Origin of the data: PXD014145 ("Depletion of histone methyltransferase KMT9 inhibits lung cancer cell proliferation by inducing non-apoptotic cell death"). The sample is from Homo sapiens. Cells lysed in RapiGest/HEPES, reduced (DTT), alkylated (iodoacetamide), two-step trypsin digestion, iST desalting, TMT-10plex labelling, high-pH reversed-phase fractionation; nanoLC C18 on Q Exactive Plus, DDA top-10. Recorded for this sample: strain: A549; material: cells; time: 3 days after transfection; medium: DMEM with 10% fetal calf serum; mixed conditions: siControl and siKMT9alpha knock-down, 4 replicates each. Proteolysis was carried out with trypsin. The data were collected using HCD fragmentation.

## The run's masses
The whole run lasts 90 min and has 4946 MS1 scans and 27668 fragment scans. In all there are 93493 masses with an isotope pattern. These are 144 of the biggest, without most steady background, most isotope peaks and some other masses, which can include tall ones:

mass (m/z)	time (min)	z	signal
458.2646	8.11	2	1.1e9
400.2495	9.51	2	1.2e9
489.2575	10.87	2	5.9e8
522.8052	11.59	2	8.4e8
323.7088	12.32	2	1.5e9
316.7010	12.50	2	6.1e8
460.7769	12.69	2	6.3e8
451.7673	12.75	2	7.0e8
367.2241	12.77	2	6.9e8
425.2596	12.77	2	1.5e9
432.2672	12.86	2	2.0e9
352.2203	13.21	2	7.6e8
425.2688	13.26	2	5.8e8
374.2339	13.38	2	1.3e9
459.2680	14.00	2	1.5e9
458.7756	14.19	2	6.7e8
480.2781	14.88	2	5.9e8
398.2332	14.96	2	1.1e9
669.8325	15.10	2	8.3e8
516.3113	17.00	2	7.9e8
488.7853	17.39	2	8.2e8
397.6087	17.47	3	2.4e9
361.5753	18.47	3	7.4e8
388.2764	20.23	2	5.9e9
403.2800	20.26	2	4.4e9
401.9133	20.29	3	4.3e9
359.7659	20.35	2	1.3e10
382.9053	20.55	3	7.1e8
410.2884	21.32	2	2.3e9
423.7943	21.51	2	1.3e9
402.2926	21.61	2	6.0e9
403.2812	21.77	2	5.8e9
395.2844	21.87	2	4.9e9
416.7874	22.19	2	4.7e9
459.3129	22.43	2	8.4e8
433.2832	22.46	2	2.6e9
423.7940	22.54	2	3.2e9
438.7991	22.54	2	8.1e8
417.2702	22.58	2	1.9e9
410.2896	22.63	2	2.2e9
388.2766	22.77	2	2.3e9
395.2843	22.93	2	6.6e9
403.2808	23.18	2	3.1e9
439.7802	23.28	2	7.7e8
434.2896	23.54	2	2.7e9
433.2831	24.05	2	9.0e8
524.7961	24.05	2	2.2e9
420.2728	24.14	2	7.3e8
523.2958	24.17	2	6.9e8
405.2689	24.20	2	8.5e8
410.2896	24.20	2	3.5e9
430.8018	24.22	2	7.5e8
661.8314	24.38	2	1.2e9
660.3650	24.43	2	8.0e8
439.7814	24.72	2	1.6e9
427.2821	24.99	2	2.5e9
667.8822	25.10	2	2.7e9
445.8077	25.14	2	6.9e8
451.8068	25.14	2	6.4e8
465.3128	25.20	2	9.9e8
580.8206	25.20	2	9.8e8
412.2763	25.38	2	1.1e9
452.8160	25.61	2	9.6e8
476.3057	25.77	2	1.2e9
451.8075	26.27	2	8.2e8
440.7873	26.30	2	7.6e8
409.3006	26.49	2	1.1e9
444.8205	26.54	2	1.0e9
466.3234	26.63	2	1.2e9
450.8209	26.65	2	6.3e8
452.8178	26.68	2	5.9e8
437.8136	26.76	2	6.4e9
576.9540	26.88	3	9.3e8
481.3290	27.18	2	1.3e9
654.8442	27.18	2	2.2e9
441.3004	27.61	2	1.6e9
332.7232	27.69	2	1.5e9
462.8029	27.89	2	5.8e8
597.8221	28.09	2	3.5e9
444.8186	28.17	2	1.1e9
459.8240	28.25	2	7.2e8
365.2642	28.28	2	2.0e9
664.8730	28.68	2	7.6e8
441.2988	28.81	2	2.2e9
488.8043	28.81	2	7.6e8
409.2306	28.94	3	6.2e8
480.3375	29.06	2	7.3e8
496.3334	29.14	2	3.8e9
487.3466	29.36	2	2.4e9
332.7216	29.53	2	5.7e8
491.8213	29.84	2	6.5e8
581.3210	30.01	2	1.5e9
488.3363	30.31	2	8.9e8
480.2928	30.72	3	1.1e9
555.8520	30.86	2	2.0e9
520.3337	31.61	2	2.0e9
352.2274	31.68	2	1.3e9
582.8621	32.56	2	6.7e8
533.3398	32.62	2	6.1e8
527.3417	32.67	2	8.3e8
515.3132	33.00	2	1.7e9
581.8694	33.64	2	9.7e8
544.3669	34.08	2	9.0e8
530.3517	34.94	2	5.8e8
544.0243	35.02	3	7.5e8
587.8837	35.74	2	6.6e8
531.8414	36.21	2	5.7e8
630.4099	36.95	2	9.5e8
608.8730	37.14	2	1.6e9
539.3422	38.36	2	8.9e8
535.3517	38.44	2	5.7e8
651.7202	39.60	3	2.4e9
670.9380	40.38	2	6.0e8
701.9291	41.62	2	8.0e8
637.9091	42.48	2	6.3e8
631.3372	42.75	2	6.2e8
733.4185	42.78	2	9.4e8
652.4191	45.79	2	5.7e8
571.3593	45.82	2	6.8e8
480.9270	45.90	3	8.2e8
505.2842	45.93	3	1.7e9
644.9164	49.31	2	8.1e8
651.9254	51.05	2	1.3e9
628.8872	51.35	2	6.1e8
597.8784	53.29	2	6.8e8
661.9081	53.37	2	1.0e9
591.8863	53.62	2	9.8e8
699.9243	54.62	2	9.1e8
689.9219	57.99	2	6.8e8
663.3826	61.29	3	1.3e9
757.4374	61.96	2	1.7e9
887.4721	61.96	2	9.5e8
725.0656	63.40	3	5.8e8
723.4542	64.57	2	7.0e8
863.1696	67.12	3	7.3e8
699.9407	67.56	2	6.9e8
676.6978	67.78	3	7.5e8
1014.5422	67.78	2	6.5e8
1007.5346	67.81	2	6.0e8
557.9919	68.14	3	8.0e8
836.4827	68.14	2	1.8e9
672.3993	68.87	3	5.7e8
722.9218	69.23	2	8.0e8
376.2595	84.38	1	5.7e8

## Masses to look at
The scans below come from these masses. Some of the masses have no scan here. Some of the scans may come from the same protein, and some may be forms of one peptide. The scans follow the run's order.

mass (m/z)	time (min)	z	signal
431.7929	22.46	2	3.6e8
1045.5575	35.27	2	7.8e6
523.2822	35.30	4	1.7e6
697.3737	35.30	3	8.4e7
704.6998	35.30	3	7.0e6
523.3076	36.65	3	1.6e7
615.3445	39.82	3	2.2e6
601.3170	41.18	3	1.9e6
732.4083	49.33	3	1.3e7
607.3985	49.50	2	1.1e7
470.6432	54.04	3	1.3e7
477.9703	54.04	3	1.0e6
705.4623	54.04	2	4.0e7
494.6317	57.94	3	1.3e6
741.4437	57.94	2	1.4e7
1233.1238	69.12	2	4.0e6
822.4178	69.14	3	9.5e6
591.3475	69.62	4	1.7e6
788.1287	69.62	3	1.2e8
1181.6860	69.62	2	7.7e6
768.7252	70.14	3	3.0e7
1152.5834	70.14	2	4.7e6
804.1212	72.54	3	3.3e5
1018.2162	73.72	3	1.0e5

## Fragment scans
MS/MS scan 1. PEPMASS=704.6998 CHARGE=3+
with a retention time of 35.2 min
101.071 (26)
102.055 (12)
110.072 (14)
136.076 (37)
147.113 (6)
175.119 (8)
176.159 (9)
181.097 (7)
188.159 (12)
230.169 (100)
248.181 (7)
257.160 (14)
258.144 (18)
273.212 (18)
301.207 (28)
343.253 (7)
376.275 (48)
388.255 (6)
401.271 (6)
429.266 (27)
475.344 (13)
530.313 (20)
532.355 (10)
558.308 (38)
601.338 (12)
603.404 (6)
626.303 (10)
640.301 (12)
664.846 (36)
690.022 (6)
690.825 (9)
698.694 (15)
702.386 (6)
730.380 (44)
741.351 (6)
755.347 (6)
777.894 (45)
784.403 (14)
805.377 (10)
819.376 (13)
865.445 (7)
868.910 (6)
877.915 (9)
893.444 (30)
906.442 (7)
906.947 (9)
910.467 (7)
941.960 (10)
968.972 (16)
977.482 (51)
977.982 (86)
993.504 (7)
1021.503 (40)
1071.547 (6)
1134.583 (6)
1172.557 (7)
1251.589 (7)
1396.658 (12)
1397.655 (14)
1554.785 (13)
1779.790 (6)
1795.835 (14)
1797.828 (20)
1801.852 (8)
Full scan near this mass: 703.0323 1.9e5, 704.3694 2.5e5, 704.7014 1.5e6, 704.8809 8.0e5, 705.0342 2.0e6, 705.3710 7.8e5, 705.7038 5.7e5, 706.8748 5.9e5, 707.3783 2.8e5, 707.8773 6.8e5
Possible identities:
1. [+229.1629]-AQEPESGLSEETQVK[+229.1629] with a sodium ion in place of a proton (+21.982 Da); the site is not settled 0.90
Peak identities: 376.28 [y1+]; 475.34 [y2+]; 603.40 [y3+]; 1071.55 [y7+]; 664.85 [y10++]; 1554.79 [y12+]; 777.89 [y12++]; 906.44 [y14++]; 301.21 [b1+]; 429.27 [b2+]; 558.31 [b3+]; 784.40 [b5+]; 273.21 [a1+]; 401.27 [a2+]; 530.31 [a3+]; 698.69 [precursor-H2O+++]; 258.14 [SGL internal]; 101.07 [imm(Q)]; 102.06 [imm(E)]; 230.17 [tag ion]; 906.95 [y14++ M+1]

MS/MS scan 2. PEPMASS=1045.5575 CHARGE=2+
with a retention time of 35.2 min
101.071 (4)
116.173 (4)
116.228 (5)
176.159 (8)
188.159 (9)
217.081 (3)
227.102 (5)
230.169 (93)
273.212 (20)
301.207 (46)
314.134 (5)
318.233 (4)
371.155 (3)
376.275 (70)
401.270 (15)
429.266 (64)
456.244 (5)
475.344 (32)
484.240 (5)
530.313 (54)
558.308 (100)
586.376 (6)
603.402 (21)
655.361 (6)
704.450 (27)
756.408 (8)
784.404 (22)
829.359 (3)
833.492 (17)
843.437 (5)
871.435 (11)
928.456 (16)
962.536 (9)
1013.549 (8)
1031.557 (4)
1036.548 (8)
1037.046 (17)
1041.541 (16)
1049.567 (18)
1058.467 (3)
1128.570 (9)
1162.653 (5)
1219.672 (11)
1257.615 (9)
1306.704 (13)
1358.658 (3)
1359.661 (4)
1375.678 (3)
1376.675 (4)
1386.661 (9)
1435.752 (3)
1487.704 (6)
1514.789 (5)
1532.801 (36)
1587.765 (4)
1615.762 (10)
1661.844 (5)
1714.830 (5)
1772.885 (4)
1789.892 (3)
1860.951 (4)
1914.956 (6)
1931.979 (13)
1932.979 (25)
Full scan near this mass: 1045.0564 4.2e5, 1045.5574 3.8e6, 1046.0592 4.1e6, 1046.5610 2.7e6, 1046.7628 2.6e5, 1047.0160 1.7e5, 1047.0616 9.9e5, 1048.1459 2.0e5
Against scan 1, this peptide measures about 21.98 Da lighter. The peaks in common include that scan's b1+, b2+, b3+, b5+, y1+, y2+ and y3+. Shifted by that mass: that scan's y7+ to 1049.57, y12+ to 1532.80.
Possible identities:
1. [+229.1629]-AQEPESGLSEETQVK[+229.1629] 0.99
Peak identities: 376.28 [y1+]; 475.34 [y2+]; 603.40 [y3+]; 704.45 [y4+]; 833.49 [y5+]; 962.54 [y6+]; 1049.57 [y7+]; 1162.65 [y8+]; 1219.67 [y9+]; 1306.70 [y10+]; 1435.75 [y11+]; 1532.80 [y12+]; 1661.84 [y13+]; 1789.89 [y14+]; 301.21 [b1+]; 429.27 [b2+]; 558.31 [b3+]; 655.36 [b4+]; 784.40 [b5+]; 871.44 [b6+]; 928.46 [b7+]; 1041.54 [b8+]; 1128.57 [b9+]; 1257.62 [b10+]; 1386.66 [b11+]; 1487.70 [b12+]; 1615.76 [b13+]; 1714.83 [b14+]; 586.38 [y3-NH3+]; 1031.56 [y7-H2O+]; 1514.79 [y12-H2O+]; 1772.89 [y14-NH3+]; 273.21 [a1+]; 401.27 [a2+]; 530.31 [a3+]; 756.41 [a5+]; 843.44 [a6+]; 1013.55 [a8+]; 1358.66 [a11+]; 1587.77 [a13+]; 1036.55 [precursor-H2O++]; 1037.05 [precursor-NH3++]; 217.08 [ES internal]; 227.10 [EP internal]; 314.13 [PES internal]; 371.16 [PESG internal]; 484.24 [PESGL internal]; 101.07 [imm(Q)]; 230.17 [tag ion]; 1359.66 [a11+ M+1]

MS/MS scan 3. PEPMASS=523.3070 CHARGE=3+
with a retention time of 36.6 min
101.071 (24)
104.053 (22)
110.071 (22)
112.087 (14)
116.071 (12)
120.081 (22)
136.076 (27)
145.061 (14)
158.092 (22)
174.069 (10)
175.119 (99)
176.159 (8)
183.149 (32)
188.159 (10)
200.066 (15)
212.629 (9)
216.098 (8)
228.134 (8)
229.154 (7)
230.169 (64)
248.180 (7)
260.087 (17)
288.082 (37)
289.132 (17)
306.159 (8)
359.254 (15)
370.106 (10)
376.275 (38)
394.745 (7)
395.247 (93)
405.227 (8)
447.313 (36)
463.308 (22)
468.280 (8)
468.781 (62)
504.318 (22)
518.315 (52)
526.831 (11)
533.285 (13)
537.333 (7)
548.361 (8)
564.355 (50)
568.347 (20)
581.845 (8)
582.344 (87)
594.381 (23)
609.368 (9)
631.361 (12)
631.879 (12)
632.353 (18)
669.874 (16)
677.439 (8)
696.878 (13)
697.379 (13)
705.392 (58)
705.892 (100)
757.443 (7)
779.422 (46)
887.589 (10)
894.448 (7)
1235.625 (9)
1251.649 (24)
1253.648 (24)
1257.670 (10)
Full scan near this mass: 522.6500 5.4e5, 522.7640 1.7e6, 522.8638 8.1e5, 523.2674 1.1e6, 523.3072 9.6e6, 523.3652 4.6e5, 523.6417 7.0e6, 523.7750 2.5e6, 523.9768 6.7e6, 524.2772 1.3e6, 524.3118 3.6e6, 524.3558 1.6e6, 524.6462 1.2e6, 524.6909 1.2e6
Possible identities:
1. [+229.1629]-SK[+229.1629]DFVQVMR 0.99
Peak identities: 175.12 [y1+]; 306.16 [y2+]; 405.23 [y3+]; 533.29 [y4+]; 632.35 [y5+]; 779.42 [y6+]; 894.45 [y7+]; 395.25 [b3++]; 468.78 [b4++]; 518.32 [b5++]; 582.34 [b6++]; 631.88 [b7++]; 158.09 [y1-NH3+]; 289.13 [y2-NH3+]; 101.07 [imm(Q)]; 104.05 [imm(M)]; 112.09 [imm(R-NH3)]; 120.08 [imm(F)]; 230.17 [tag ion]

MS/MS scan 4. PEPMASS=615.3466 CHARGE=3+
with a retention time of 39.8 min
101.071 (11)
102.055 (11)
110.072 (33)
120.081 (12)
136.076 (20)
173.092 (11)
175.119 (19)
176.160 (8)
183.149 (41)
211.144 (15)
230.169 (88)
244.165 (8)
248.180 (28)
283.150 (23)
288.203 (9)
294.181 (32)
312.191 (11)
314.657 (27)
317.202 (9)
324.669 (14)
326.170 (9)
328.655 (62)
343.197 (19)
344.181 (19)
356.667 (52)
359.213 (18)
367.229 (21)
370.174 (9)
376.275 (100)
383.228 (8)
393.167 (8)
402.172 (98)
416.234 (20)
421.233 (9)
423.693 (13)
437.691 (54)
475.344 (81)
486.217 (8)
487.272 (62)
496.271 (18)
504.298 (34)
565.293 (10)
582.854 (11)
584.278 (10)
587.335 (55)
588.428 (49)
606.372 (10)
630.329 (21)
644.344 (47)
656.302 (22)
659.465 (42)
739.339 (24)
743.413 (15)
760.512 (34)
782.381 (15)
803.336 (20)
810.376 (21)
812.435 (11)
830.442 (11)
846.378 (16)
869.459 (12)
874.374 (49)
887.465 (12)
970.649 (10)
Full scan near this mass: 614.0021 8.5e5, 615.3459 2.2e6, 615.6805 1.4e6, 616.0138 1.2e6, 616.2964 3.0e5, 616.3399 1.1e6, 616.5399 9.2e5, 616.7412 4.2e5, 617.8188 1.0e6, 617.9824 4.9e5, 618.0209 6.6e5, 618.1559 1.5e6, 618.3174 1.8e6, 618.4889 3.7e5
Possible identities:
1. [+229.1629]-HEC[+57.0215]M[+15.9949]APLTALVK[+229.1629] 0.99
Peak identities: 376.28 [y1+]; 475.34 [y2+]; 588.43 [y3+]; 659.47 [y4+]; 760.51 [y5+]; 970.65 [y7+]; 367.23 [b1+]; 496.27 [b2+]; 656.30 [b3+]; 328.66 [b3++]; 803.34 [b4+]; 402.17 [b4++]; 874.37 [b5+]; 437.69 [b5++]; 486.22 [b6++]; 739.34 [b4-CH4SO+]; 393.17 [b4-H2O++]; 810.38 [b5-CH4SO+]; 584.28 [b8-H2O++]; 846.38 [a5+]; 173.09 [TA internal]; 183.15 [PL-CO internal]; 211.14 [PL internal]; 294.18 [PLT-H2O internal]; 312.19 [PLT internal]; 383.23 [APLT internal]; 102.06 [imm(E)]; 110.07 [imm(H)]; 230.17 [tag ion]

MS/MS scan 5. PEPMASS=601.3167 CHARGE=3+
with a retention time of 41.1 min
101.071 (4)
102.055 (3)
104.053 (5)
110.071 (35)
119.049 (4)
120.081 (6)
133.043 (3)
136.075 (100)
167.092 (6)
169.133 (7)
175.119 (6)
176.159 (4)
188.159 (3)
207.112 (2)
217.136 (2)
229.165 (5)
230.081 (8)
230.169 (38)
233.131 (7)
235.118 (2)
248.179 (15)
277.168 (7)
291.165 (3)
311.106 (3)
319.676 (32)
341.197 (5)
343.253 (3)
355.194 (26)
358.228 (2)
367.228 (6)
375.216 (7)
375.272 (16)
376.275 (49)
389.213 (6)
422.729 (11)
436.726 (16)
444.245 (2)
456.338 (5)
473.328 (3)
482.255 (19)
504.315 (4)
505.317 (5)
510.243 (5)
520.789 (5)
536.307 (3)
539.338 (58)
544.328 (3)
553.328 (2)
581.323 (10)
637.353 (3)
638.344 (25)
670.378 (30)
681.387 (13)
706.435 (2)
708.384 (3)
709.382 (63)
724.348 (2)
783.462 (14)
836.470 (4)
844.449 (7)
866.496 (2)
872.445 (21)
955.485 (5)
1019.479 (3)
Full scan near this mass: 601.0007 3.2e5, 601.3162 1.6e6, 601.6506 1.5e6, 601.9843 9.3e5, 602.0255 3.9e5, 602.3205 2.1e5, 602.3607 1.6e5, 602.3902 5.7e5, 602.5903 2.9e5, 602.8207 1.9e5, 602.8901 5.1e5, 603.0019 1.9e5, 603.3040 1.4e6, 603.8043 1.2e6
Possible identities:
1. [+229.1629]-HDVGAYM[+15.9949]LMYK[+229.1629] 0.99
Peak identities: 376.28 [y1+]; 539.34 [y2+]; 670.38 [y3+]; 783.46 [y4+]; 367.23 [b1+]; 482.26 [b2+]; 581.32 [b3+]; 291.17 [b3++]; 638.34 [b4+]; 319.68 [b4++]; 709.38 [b5+]; 355.19 [b5++]; 872.45 [b6+]; 436.73 [b6++]; 1019.48 [b7+]; 510.24 [b7++]; 866.50 [y5-CH4SO+]; 955.49 [b7-CH4SO+]; 553.33 [a3+]; 681.39 [a5+]; 844.45 [a6+]; 311.11 [YM[+15.9949] internal]; 104.05 [imm(M)]; 110.07 [imm(H)]; 136.08 [imm(Y)]; 230.17 [tag ion]

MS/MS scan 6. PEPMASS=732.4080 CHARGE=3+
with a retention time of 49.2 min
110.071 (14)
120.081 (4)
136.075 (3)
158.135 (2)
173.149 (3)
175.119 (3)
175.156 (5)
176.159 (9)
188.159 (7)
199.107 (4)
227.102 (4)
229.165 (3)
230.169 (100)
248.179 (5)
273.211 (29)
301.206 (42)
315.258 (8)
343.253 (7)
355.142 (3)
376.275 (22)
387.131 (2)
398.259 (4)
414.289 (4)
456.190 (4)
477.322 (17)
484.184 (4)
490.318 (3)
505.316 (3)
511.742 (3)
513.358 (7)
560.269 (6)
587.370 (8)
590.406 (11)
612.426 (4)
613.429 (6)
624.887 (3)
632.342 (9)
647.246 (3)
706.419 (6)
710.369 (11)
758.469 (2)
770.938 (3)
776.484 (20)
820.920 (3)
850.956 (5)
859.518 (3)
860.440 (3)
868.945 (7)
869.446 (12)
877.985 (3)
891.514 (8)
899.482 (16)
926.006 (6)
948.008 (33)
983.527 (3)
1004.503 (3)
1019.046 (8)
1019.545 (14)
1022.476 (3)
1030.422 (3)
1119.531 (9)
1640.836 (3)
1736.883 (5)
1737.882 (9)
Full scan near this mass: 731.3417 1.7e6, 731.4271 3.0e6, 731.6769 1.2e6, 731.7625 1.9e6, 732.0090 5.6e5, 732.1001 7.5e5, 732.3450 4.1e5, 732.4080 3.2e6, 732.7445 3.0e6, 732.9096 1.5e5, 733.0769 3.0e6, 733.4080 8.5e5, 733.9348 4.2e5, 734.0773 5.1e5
Possible identities:
1. [+229.1629]-APPC[+57.0215]EYK[+229.1629]DWLTK[+229.1629] 0.99
Peak identities: 376.28 [y1+]; 477.32 [y2+]; 590.41 [y3+]; 776.48 [y4+]; 891.51 [y5+]; 624.89 [y6++]; 706.42 [y7++]; 770.94 [y8++]; 850.96 [y9++]; 899.48 [y10++]; 948.01 [y11++]; 632.34 [y11+++]; 301.21 [b1+]; 398.26 [b2+]; 710.37 [b8++]; 758.47 [y4-H2O+]; 273.21 [a1+]; 355.14 [PPC[+57.0215] internal]; 387.13 [PC[+57.0215]E internal]; 484.18 [PPC[+57.0215]E internal]; 647.25 [PPC[+57.0215]EY internal]; 1004.50 [PPC[+57.0215]EYK[+229.1629] internal]; 1022.48 [PC[+57.0215]EYK[+229.1629]D internal]; 136.08 [imm(Y)]; 230.17 [tag ion]

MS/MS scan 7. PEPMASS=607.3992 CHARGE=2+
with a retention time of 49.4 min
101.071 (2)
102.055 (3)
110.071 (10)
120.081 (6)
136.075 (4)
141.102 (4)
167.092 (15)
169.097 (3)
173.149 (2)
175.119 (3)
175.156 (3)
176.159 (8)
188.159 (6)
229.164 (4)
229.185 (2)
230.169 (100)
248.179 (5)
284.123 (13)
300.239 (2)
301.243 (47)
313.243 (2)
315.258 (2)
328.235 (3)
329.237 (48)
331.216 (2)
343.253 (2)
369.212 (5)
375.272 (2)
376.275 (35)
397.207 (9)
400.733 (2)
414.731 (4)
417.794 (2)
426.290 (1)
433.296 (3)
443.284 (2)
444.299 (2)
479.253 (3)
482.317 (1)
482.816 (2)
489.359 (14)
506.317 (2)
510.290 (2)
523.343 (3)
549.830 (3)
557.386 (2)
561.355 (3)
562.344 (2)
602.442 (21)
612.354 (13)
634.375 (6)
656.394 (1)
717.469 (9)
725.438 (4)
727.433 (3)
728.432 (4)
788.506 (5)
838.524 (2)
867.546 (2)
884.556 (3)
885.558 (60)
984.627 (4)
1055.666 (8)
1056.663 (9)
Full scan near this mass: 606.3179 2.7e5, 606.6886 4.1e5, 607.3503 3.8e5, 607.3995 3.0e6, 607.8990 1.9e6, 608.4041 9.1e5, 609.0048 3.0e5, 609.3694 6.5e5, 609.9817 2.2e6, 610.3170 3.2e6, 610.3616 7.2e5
Possible identities:
1. [+229.1629]-VPADLLK[+229.1629] 0.99
Peak identities: 376.28 [y1+]; 489.36 [y2+]; 602.44 [y3+]; 717.47 [y4+]; 788.51 [y5+]; 885.56 [y6+]; 443.28 [y6++]; 329.24 [b1+]; 426.29 [b2+]; 612.35 [b4+]; 725.44 [b5+]; 838.52 [b6+]; 867.55 [y6-H2O+]; 301.24 [a1+]; 141.10 [PA-CO internal]; 169.10 [PA internal]; 284.12 [PAD internal]; 397.21 [PADL internal]; 510.29 [PADLL internal]; 230.17 [tag ion]

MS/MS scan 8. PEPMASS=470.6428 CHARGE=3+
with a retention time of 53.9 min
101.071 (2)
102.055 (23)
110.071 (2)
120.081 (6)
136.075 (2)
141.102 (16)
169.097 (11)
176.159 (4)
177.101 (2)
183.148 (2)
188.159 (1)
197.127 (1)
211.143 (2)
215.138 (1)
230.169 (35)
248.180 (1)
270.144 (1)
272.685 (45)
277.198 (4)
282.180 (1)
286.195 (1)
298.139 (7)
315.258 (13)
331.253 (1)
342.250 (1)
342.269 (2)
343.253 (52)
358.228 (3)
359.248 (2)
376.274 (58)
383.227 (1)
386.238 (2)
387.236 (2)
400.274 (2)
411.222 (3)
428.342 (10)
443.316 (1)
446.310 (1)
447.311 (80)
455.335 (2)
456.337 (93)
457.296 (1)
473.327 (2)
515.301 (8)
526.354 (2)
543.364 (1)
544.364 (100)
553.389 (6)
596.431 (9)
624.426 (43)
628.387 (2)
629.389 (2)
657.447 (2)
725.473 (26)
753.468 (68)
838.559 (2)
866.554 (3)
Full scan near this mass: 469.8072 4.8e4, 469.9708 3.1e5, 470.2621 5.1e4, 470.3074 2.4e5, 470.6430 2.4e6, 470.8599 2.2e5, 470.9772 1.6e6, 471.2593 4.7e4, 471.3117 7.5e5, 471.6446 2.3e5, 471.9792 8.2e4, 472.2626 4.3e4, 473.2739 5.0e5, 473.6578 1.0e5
Possible identities:
1. [+229.1629]-LLPAELPAK[+229.1629] 0.99
Peak identities: 376.27 [y1+]; 447.31 [y2+]; 544.36 [y3+]; 272.69 [y3++]; 657.45 [y4+]; 343.25 [b1+]; 456.34 [b2+]; 553.39 [b3+]; 624.43 [b4+]; 753.47 [b5+]; 866.55 [b6+]; 359.25 [y1-NH3+]; 526.35 [y3-H2O+]; 315.26 [a1+]; 428.34 [a2+]; 596.43 [a4+]; 725.47 [a5+]; 838.56 [a6+]; 141.10 [PA-CO internal]; 169.10 [PA internal]; 183.15 [LP-CO internal]; 211.14 [LP internal]; 282.18 [LPA internal]; 298.14 [PAE internal]; 411.22 [LPAE internal]; 102.06 [imm(E)]; 230.17 [tag ion]

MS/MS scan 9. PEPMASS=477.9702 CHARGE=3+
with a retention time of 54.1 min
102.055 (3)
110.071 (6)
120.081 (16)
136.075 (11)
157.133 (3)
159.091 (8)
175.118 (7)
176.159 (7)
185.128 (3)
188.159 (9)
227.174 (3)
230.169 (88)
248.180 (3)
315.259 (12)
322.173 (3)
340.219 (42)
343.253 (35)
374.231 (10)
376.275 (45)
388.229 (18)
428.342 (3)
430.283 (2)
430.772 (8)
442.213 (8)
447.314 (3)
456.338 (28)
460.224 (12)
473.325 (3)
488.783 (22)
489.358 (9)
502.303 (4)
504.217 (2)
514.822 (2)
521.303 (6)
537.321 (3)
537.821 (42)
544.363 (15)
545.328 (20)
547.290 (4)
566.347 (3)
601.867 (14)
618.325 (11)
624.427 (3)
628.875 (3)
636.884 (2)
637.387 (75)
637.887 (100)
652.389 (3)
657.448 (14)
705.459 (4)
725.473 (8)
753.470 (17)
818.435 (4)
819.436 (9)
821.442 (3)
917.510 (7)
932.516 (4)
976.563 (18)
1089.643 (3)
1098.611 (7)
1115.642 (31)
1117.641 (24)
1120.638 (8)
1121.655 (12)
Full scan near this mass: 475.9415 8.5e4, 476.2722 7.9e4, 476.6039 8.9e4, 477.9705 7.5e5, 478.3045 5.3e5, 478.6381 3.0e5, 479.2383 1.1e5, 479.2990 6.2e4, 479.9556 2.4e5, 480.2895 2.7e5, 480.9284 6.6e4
Against scan 8, the neutral mass is about 21.98 Da heavier. The peaks in common include that scan's b1+, b2+, b4+, y1+, y2+, y3+ and y4+.
Possible identities:
1. [+229.1629]-LLPAELPAK[+229.1629], carrying a sodium ion in place of a proton (+21.982 Da) at an undetermined site 0.90
Peak identities: 376.28 [y1+]; 447.31 [y2+]; 544.36 [y3+]; 657.45 [y4+]; 976.56 [y7+]; 488.78 [y7++]; 1089.64 [y8+]; 545.33 [y8++]; 343.25 [b1+]; 456.34 [b2+]; 624.43 [b4+]; 430.28 [y2-NH3+]; 315.26 [a1+]; 428.34 [a2+]; 230.17 [tag ion]

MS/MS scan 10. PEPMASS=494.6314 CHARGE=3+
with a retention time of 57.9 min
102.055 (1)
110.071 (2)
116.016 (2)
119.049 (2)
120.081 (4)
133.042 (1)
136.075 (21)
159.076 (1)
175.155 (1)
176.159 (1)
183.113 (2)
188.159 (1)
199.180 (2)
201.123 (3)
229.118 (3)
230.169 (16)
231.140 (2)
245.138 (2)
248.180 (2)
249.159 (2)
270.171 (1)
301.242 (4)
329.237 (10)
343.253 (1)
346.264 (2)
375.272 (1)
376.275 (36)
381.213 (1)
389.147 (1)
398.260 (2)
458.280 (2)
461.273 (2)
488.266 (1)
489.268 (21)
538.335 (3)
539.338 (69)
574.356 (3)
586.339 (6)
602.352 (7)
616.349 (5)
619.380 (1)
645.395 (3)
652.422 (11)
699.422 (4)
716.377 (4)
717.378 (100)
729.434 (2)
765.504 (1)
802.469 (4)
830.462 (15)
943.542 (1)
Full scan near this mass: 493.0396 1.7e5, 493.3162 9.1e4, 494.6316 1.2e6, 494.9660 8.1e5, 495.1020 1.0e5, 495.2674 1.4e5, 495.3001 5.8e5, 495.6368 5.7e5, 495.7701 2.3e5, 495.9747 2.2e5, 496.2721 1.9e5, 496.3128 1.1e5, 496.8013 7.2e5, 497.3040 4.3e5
Possible identities:
1. [+229.1629]-VC[+57.0215]LDIIYK[+229.1629] 0.99
Peak identities: 376.28 [y1+]; 539.34 [y2+]; 270.17 [y2++]; 652.42 [y3+]; 765.50 [y4+]; 329.24 [b1+]; 489.27 [b2+]; 602.35 [b3+]; 717.38 [b4+]; 830.46 [b5+]; 943.54 [b6+]; 301.24 [a1+]; 461.27 [a2+]; 574.36 [a3+]; 802.47 [a5+]; 201.12 [LD-CO internal]; 229.12 [LD internal]; 389.15 [C[+57.0215]LD internal]; 133.04 [imm(C(cam))]; 136.08 [imm(Y)]; 230.17 [tag ion]

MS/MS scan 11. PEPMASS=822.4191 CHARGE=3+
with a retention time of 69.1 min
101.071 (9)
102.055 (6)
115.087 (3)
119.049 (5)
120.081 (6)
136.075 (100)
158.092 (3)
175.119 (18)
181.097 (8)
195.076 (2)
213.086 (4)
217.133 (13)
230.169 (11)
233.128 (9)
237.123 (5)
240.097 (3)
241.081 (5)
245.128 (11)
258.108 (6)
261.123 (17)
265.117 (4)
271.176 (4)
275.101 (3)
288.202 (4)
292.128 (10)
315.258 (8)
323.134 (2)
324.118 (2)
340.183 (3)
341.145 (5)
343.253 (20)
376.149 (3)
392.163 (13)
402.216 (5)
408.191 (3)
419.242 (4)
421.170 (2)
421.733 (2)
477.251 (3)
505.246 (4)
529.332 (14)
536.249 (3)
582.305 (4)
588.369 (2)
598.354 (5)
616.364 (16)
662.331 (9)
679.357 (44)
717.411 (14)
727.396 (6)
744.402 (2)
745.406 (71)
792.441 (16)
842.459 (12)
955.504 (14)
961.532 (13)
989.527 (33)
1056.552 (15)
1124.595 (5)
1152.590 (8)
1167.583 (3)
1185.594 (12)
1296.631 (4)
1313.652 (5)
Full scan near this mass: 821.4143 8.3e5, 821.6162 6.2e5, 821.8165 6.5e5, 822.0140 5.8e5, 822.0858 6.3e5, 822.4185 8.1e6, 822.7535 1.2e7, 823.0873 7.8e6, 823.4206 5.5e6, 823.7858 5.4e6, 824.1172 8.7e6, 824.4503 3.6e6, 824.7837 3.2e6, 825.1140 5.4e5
Possible identities:
1. [+229.1629]-IWSEPFYQETYLPYMIR 0.99
Peak identities: 175.12 [y1+]; 288.20 [y2+]; 419.24 [y3+]; 582.31 [y4+]; 679.36 [y5+]; 340.18 [y5++]; 792.44 [y6+]; 955.50 [y7+]; 1056.55 [y8+]; 1185.59 [y9+]; 1313.65 [y10+]; 343.25 [b1+]; 529.33 [b2+]; 616.36 [b3+]; 745.41 [b4+]; 842.46 [b5+]; 989.53 [b6+]; 1152.59 [b7+]; 158.09 [y1-NH3+]; 271.18 [y2-NH3+]; 402.22 [y3-NH3+]; 662.33 [y5-NH3+]; 1167.58 [y9-H2O+]; 1296.63 [y10-NH3+]; 598.35 [b3-H2O+]; 727.40 [b4-H2O+]; 315.26 [a1+]; 588.37 [a3+]; 717.41 [a4+]; 961.53 [a6+]; 1124.60 [a7+]; 217.13 [PF-CO internal]; 233.13 [PY-CO internal]; 237.12 [TY-CO internal]; 240.10 [QE-H2O internal]; 245.13 [PF internal]; 258.11 [QE internal]; 261.12 [PY internal]; 265.12 [TY internal]; 292.13 [YQ internal]; 392.16 [PYM internal]; 408.19 [PFY internal]; 421.17 [YQE internal]; 505.25 [LPYM internal]; 536.25 [PFYQ internal]; 101.07 [imm(Q)]; 102.06 [imm(E)]; 120.08 [imm(F)]; 136.08 [imm(Y)]; 230.17 [tag ion]

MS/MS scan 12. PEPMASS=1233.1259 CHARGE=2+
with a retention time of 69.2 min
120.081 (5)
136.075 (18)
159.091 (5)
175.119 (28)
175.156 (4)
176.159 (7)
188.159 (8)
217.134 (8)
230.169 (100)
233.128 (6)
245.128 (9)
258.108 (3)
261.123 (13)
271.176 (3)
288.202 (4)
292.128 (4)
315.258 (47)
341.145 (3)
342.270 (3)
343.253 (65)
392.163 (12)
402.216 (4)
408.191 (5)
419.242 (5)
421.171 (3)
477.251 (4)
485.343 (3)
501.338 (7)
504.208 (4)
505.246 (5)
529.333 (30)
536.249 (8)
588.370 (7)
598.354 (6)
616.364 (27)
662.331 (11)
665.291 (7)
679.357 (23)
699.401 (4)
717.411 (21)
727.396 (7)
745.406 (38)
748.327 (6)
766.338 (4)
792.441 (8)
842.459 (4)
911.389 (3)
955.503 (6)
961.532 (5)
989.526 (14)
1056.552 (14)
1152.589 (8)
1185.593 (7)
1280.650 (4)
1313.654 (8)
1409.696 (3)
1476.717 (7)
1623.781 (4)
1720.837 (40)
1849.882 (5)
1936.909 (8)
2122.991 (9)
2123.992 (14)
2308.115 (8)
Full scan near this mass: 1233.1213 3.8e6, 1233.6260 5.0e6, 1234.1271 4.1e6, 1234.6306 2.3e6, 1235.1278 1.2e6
Same neutral mass as scan 11, at another charge and at about the same time. Shared peaks include scan 11's y2+, y3+, y5+, y6+, y7+, y8+, y9+ and y10+.
Possible identities:
1. [+229.1629]-IWSEPFYQETYLPYMIR 0.99
Peak identities: 175.12 [y1+]; 288.20 [y2+]; 419.24 [y3+]; 679.36 [y5+]; 792.44 [y6+]; 955.50 [y7+]; 1056.55 [y8+]; 1185.59 [y9+]; 1313.65 [y10+]; 1476.72 [y11+]; 1623.78 [y12+]; 1720.84 [y13+]; 1849.88 [y14+]; 1936.91 [y15+]; 2122.99 [y16+]; 343.25 [b1+]; 529.33 [b2+]; 616.36 [b3+]; 745.41 [b4+]; 842.46 [b5+]; 989.53 [b6+]; 1152.59 [b7+]; 1280.65 [b8+]; 1409.70 [b9+]; 271.18 [y2-NH3+]; 402.22 [y3-NH3+]; 662.33 [y5-NH3+]; 598.35 [b3-H2O+]; 727.40 [b4-H2O+]; 315.26 [a1+]; 501.34 [a2+]; 588.37 [a3+]; 717.41 [a4+]; 961.53 [a6+]; 217.13 [PF-CO internal]; 233.13 [PY-CO internal]; 245.13 [PF internal]; 258.11 [QE internal]; 261.12 [PY internal]; 292.13 [YQ internal]; 392.16 [PYM internal]; 408.19 [PFY internal]; 421.17 [YQE internal]; 505.25 [LPYM internal]; 536.25 [PFYQ internal]; 665.29 [PFYQE internal]; 766.34 [PFYQET internal]; 120.08 [imm(F)]; 136.08 [imm(Y)]; 159.09 [imm(W)]; 230.17 [tag ion]; 2123.99 [y16+ M+1]

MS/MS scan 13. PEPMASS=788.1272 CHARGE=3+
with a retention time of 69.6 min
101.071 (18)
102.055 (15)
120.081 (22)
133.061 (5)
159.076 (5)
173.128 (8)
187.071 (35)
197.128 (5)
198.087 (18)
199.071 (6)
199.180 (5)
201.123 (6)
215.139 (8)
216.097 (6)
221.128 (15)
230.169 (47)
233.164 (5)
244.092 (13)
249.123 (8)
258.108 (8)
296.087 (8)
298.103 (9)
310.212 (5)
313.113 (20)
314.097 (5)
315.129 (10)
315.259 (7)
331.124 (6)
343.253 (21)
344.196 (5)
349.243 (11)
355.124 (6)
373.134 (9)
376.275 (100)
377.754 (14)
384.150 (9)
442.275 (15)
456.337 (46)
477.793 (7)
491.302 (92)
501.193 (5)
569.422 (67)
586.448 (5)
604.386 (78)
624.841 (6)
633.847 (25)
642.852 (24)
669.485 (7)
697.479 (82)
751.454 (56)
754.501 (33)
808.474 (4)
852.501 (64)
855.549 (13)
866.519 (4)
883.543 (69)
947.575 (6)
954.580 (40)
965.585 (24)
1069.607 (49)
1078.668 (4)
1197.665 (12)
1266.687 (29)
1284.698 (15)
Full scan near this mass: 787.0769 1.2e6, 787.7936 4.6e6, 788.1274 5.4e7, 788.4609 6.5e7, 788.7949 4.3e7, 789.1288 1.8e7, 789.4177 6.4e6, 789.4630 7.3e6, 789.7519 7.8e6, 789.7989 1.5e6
Possible identities:
1. [+229.1629]-LLLQGEADQSLLTFIDK[+229.1629] 0.99
Peak identities: 376.28 [y1+]; 491.30 [y2+]; 604.39 [y3+]; 751.45 [y4+]; 852.50 [y5+]; 965.59 [y6+]; 1078.67 [y7+]; 343.25 [b1+]; 456.34 [b2+]; 569.42 [b3+]; 697.48 [b4+]; 754.50 [b5+]; 883.54 [b6+]; 954.58 [b7+]; 1069.61 [b8+]; 1197.67 [b9+]; 1284.70 [b10+]; 947.58 [y6-H2O+]; 866.52 [b6-NH3+]; 1266.69 [b10-H2O+]; 315.26 [a1+]; 669.49 [a4+]; 855.55 [a6+]; 159.08 [GE-CO internal]; 173.13 [SL-CO internal]; 187.07 [GE internal]; 197.13 [LT-H2O internal]; 198.09 [QS-H2O internal]; 201.12 [SL internal]; 215.14 [LT internal]; 216.10 [QS internal]; 221.13 [TF-CO internal]; 244.09 [DQ internal]; 249.12 [TF internal]; 258.11 [GEA internal]; 313.11 [DQS-H2O internal]; 315.13 [QGE internal]; 331.12 [DQS internal]; 373.13 [GEAD internal]; 101.07 [imm(Q)]; 102.06 [imm(E)]; 120.08 [imm(F)]; 230.17 [tag ion]

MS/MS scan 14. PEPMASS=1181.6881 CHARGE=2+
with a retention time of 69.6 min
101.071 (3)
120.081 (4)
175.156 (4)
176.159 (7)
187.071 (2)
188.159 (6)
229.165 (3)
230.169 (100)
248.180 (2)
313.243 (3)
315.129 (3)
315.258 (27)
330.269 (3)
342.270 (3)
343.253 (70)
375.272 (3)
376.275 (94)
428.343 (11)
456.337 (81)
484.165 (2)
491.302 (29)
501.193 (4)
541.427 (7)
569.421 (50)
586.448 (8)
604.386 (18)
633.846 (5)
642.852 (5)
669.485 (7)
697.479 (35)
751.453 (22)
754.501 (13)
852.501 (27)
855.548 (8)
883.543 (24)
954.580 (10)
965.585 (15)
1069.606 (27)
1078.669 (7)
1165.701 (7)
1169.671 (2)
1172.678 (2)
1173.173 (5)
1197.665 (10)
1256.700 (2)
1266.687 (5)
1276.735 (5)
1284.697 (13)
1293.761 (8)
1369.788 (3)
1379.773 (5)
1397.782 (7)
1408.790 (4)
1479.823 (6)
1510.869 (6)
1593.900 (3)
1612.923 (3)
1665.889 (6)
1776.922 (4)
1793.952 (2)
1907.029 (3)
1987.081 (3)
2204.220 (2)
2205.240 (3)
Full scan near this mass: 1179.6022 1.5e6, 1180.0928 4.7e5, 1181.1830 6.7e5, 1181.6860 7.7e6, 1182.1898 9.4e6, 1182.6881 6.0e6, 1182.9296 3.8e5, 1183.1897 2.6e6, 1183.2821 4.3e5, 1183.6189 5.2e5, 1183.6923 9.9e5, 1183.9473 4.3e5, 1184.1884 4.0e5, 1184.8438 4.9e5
Same neutral mass as scan 13, at another charge and at about the same time. Shared peaks include that scan's b10+, y1+, y2+, y3+, y4+, y5+, y6+ and y7+.
Possible identities:
1. [+229.1629]-LLLQGEADQSLLTFIDK[+229.1629] 0.99
Peak identities: 376.28 [y1+]; 491.30 [y2+]; 604.39 [y3+]; 751.45 [y4+]; 852.50 [y5+]; 965.59 [y6+]; 1078.67 [y7+]; 1165.70 [y8+]; 1293.76 [y9+]; 1408.79 [y10+]; 1479.82 [y11+]; 1665.89 [y13+]; 1793.95 [y14+]; 1907.03 [y15+]; 343.25 [b1+]; 456.34 [b2+]; 569.42 [b3+]; 697.48 [b4+]; 754.50 [b5+]; 883.54 [b6+]; 954.58 [b7+]; 1069.61 [b8+]; 1197.67 [b9+]; 1284.70 [b10+]; 1397.78 [b11+]; 1510.87 [b12+]; 1987.08 [b16+]; 1276.74 [y9-NH3+]; 1776.92 [y14-NH3+]; 1266.69 [b10-H2O+]; 1379.77 [b11-H2O+]; 1593.90 [b13-H2O+]; 315.26 [a1+]; 428.34 [a2+]; 541.43 [a3+]; 669.49 [a4+]; 855.55 [a6+]; 1169.67 [a9+]; 1256.70 [a10+]; 1369.79 [a11+]; 1172.68 [precursor-H2O++]; 1173.17 [precursor-NH3++]; 187.07 [GE internal]; 315.13 [QGE internal]; 101.07 [imm(Q)]; 120.08 [imm(F)]; 230.17 [tag ion]

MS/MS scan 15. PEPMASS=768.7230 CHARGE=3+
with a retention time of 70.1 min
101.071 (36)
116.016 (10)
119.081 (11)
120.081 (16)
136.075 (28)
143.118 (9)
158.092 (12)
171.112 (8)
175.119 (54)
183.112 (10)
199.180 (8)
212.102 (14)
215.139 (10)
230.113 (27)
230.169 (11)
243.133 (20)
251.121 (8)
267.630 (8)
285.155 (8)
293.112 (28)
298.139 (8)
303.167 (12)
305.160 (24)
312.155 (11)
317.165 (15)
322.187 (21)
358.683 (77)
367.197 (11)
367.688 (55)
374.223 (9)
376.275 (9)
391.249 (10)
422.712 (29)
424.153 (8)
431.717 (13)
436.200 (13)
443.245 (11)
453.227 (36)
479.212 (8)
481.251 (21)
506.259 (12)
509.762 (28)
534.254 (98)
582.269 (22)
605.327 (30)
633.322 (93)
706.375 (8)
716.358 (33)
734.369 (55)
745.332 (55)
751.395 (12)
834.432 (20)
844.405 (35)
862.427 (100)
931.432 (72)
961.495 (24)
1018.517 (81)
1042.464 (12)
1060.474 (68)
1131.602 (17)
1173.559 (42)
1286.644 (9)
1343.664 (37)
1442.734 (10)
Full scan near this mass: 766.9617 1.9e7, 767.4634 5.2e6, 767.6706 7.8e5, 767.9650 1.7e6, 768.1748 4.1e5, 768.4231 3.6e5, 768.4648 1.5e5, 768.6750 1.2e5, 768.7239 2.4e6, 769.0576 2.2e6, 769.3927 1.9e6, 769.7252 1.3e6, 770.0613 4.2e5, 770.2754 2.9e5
Possible identities:
1. [+229.1629]-GSC[+57.0215]VTQVGLLESVYEMFR 0.99
Peak identities: 175.12 [y1+]; 322.19 [y2+]; 453.23 [y3+]; 582.27 [y4+]; 745.33 [y5+]; 844.41 [y6+]; 931.43 [y7+]; 1060.47 [y8+]; 1173.56 [y9+]; 1286.64 [y10+]; 1343.66 [y11+]; 1442.73 [y12+]; 374.22 [b2+]; 534.25 [b3+]; 633.32 [b4+]; 734.37 [b5+]; 862.43 [b6+]; 961.50 [b7+]; 1018.52 [b8+]; 1131.60 [b9+]; 158.09 [y1-NH3+]; 305.16 [y2-NH3+]; 436.20 [y3-NH3+]; 1042.46 [y8-H2O+]; 716.36 [b5-H2O+]; 506.26 [a3+]; 605.33 [a4+]; 706.38 [a5+]; 834.43 [a6+]; 143.12 [GL-CO internal]; 171.11 [GL internal]; 212.10 [TQ-H2O internal]; 215.14 [LE-CO internal]; 230.11 [TQ internal]; 243.13 [LE internal]; 285.16 [QVG internal]; 293.11 [YE internal]; 424.15 [YEM internal]; 479.21 [ESVY internal]; 101.07 [imm(Q)]; 120.08 [imm(F)]; 136.08 [imm(Y)]; 230.17 [tag ion]

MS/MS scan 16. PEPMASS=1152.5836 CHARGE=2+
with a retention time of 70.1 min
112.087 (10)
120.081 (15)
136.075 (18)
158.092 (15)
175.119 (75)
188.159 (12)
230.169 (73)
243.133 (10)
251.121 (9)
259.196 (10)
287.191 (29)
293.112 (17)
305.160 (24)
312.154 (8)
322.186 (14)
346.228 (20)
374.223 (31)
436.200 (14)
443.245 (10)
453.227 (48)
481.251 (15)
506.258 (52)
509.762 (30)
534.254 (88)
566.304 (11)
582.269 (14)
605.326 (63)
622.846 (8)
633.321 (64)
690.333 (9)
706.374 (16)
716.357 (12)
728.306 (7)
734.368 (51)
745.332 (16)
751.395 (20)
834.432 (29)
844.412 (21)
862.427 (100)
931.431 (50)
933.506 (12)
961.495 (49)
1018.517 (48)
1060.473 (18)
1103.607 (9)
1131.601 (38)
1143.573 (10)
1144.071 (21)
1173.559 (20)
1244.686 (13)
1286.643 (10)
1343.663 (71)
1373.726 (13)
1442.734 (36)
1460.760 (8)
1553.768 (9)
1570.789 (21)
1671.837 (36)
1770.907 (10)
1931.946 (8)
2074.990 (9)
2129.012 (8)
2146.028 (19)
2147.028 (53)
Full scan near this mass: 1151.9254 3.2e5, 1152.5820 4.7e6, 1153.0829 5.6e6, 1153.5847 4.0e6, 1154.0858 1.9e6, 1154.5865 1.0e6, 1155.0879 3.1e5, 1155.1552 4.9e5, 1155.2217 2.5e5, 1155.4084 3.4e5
Same neutral mass as scan 15, at another charge and at about the same time. The peaks in common include scan 15's y4+, y5+, y7+, y8+, y9+, y10+, y11+ and y12+.
Possible identities:
1. [+229.1629]-GSC[+57.0215]VTQVGLLESVYEMFR 0.99
Peak identities: 175.12 [y1+]; 322.19 [y2+]; 453.23 [y3+]; 582.27 [y4+]; 745.33 [y5+]; 931.43 [y7+]; 1060.47 [y8+]; 1173.56 [y9+]; 1286.64 [y10+]; 1343.66 [y11+]; 1442.73 [y12+]; 1570.79 [y13+]; 1671.84 [y14+]; 1770.91 [y15+]; 287.19 [b1+]; 374.22 [b2+]; 534.25 [b3+]; 633.32 [b4+]; 734.37 [b5+]; 862.43 [b6+]; 961.50 [b7+]; 1018.52 [b8+]; 1131.60 [b9+]; 1244.69 [b10+]; 1373.73 [b11+]; 1460.76 [b12+]; 158.09 [y1-NH3+]; 305.16 [y2-NH3+]; 436.20 [y3-NH3+]; 728.31 [y5-NH3+]; 1553.77 [y13-NH3+]; 716.36 [b5-H2O+]; 259.20 [a1+]; 346.23 [a2+]; 506.26 [a3+]; 605.33 [a4+]; 706.37 [a5+]; 834.43 [a6+]; 933.51 [a7+]; 1103.61 [a9+]; 1143.57 [precursor-H2O++]; 1144.07 [precursor-NH3++]; 243.13 [LE internal]; 293.11 [YE internal]; 112.09 [imm(R-NH3)]; 120.08 [imm(F)]; 136.08 [imm(Y)]; 230.17 [tag ion]

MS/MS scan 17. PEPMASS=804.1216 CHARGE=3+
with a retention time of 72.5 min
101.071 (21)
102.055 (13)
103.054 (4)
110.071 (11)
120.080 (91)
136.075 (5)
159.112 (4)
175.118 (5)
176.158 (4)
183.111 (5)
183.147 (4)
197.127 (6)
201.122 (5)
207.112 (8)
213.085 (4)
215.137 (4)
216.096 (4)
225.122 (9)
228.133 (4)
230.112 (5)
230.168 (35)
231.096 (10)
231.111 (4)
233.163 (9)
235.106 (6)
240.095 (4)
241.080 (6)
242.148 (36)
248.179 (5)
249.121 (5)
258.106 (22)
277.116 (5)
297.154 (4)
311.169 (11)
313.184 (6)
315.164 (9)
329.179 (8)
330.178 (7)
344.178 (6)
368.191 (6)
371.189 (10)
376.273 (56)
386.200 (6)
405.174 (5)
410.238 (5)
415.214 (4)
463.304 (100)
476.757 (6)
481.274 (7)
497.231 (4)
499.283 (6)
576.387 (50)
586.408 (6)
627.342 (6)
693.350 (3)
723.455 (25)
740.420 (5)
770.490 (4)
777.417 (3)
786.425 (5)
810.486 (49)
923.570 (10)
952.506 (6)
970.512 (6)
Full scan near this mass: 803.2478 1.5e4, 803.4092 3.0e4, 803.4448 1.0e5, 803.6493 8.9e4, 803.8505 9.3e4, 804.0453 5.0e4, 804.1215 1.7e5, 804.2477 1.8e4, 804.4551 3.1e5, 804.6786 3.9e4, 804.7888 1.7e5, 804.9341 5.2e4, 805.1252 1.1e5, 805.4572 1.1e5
Possible identities:
1. LQSVQALTEIQEFISFISK[+229.1629] 0.95
Peak identities: 376.27 [y1+]; 463.30 [y2+]; 576.39 [y3+]; 723.46 [y4+]; 810.49 [y5+]; 923.57 [y6+]; 242.15 [b2+]; 329.18 [b3+]; 627.34 [b6+]; 740.42 [b7+]; 970.51 [b9+]; 225.12 [b2-NH3+]; 311.17 [b3-H2O+]; 410.24 [b4-H2O+]; 952.51 [b9-H2O+]; 183.11 [IS-H2O internal]; 197.13 [LT-H2O internal]; 201.12 [IS internal]; 207.11 [SF-CO internal]; 213.09 [TE-H2O internal]; 215.14 [LT internal]; 216.10 [QS internal]; 228.13 [VQ internal]; 230.11 [QE-CO internal]; 231.10 [TE internal]; 235.11 [SF internal]; 240.10 [QE-H2O internal]; 249.12 [EF-CO internal]; 258.11 [QE internal]; 277.12 [EF internal]; 297.15 [QSV-H2O internal]; 313.18 [QAL internal]; 315.16 [QSV internal]; 344.18 [LTE internal]; 371.19 [EIQ internal]; 386.20 [SVQA internal]; 405.17 [QEF internal]; 415.21 [ALTE internal]; 101.07 [imm(Q)]; 102.06 [imm(E)]; 120.08 [imm(F)]; 230.17 [tag ion]

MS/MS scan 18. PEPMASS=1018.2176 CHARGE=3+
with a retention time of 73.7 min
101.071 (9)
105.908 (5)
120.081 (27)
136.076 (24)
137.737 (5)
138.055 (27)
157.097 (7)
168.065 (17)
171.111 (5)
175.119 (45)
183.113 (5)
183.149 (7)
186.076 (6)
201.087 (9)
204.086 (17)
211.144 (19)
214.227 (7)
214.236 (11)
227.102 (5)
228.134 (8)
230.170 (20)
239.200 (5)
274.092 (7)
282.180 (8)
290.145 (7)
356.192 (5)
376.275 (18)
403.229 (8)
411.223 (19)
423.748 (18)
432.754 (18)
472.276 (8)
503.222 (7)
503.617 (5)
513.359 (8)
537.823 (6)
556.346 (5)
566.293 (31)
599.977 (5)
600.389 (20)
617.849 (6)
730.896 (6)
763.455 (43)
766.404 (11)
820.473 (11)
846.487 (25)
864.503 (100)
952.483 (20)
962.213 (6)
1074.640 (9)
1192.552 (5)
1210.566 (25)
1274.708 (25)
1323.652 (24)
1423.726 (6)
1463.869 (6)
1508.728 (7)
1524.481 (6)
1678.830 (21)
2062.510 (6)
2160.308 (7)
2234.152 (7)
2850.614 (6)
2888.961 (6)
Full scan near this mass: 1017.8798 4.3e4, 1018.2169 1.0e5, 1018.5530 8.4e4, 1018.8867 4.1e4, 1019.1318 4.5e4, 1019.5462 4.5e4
Possible identities:
1. [+229.1629]-LGLSYTPLAEVGLNALEEWSIYIDR as its M+1 isotope 0.99
Peak identities: 175.12 [y1+]; 290.15 [y2+]; 403.23 [y3+]; 566.29 [y4+]; 766.40 [y6+]; 952.48 [y7+]; 1210.57 [y9+]; 1323.65 [y10+]; 1508.73 [y12+]; 1678.83 [y14+]; 513.36 [b3+]; 600.39 [b4+]; 763.46 [b5+]; 864.50 [b6+]; 1074.64 [b8+]; 1274.71 [b10+]; 1192.55 [y9-H2O+]; 846.49 [b6-H2O+]; 157.10 [VG internal]; 171.11 [GL internal]; 183.15 [PL-CO internal]; 201.09 [AE internal]; 211.14 [PL internal]; 228.13 [LN internal]; 282.18 [PLA internal]; 356.19 [GLNA internal]; 411.22 [PLAE internal]; 136.08 [imm(Y)]; 230.17 [tag ion]

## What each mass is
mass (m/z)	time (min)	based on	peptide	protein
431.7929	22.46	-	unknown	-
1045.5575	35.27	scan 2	[+229.1629]-AQEPESGLSEETQVK[+229.1629]	PRKDC
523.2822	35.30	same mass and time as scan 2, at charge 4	[+229.1629]-AQEPESGLSEETQVK[+229.1629]	PRKDC
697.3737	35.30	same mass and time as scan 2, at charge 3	[+229.1629]-AQEPESGLSEETQVK[+229.1629]	PRKDC
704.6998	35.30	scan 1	[+229.1629]-AQEPESGLSEETQVK[+229.1629] with a sodium ion in place of a proton (+21.982 Da); the site is not settled	PRKDC
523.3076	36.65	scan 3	[+229.1629]-SK[+229.1629]DFVQVMR	PRKDC
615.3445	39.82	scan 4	[+229.1629]-HEC[+57.0215]M[+15.9949]APLTALVK[+229.1629]	PRKDC
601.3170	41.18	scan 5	[+229.1629]-HDVGAYM[+15.9949]LMYK[+229.1629]	PRKDC
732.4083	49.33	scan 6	[+229.1629]-APPC[+57.0215]EYK[+229.1629]DWLTK[+229.1629]	PRKDC
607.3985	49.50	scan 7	[+229.1629]-VPADLLK[+229.1629]	PRKDC (or a close relative)
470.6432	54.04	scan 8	[+229.1629]-LLPAELPAK[+229.1629]	PRKDC
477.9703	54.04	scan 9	[+229.1629]-LLPAELPAK[+229.1629] plus a sodium ion in place of a proton (+21.982 Da), site not determined	PRKDC
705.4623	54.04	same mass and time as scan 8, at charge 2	[+229.1629]-LLPAELPAK[+229.1629]	PRKDC
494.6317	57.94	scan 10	[+229.1629]-VC[+57.0215]LDIIYK[+229.1629]	PRKDC
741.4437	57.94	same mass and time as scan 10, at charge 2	[+229.1629]-VC[+57.0215]LDIIYK[+229.1629]	PRKDC
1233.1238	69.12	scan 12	[+229.1629]-IWSEPFYQETYLPYMIR	PRKDC
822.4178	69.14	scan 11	[+229.1629]-IWSEPFYQETYLPYMIR	PRKDC
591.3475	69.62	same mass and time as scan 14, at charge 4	[+229.1629]-LLLQGEADQSLLTFIDK[+229.1629]	PRKDC
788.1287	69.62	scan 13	[+229.1629]-LLLQGEADQSLLTFIDK[+229.1629]	PRKDC
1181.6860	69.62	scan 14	[+229.1629]-LLLQGEADQSLLTFIDK[+229.1629]	PRKDC
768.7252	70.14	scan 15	[+229.1629]-GSC[+57.0215]VTQVGLLESVYEMFR	PRKDC
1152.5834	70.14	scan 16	[+229.1629]-GSC[+57.0215]VTQVGLLESVYEMFR	PRKDC
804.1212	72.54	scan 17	LQSVQALTEIQEFISFISK[+229.1629]	PRKDC
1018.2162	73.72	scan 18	[+229.1629]-LGLSYTPLAEVGLNALEEWSIYIDR as its M+1 isotope	PRKDC

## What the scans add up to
- Scans 1, 2, 3, 4, 5, 6, 7, 8, 9, 10, 11, 12, 13, 14, 15, 16, 17 and 18: 13 peptides of DNA-dependent protein kinase catalytic subunit (PRKDC, P78527). These scans cover residues 758-782, 1789-1806, 2091-2102, 2417-2425, 2434-2441, 2900-2908, 3030-3046, 3051-3067, 3129-3147, 3834-3845, 3850-3860, 3878-3884 and 4091-4105 of its 4128 residues. 1 of the peptides could also come from a close relative.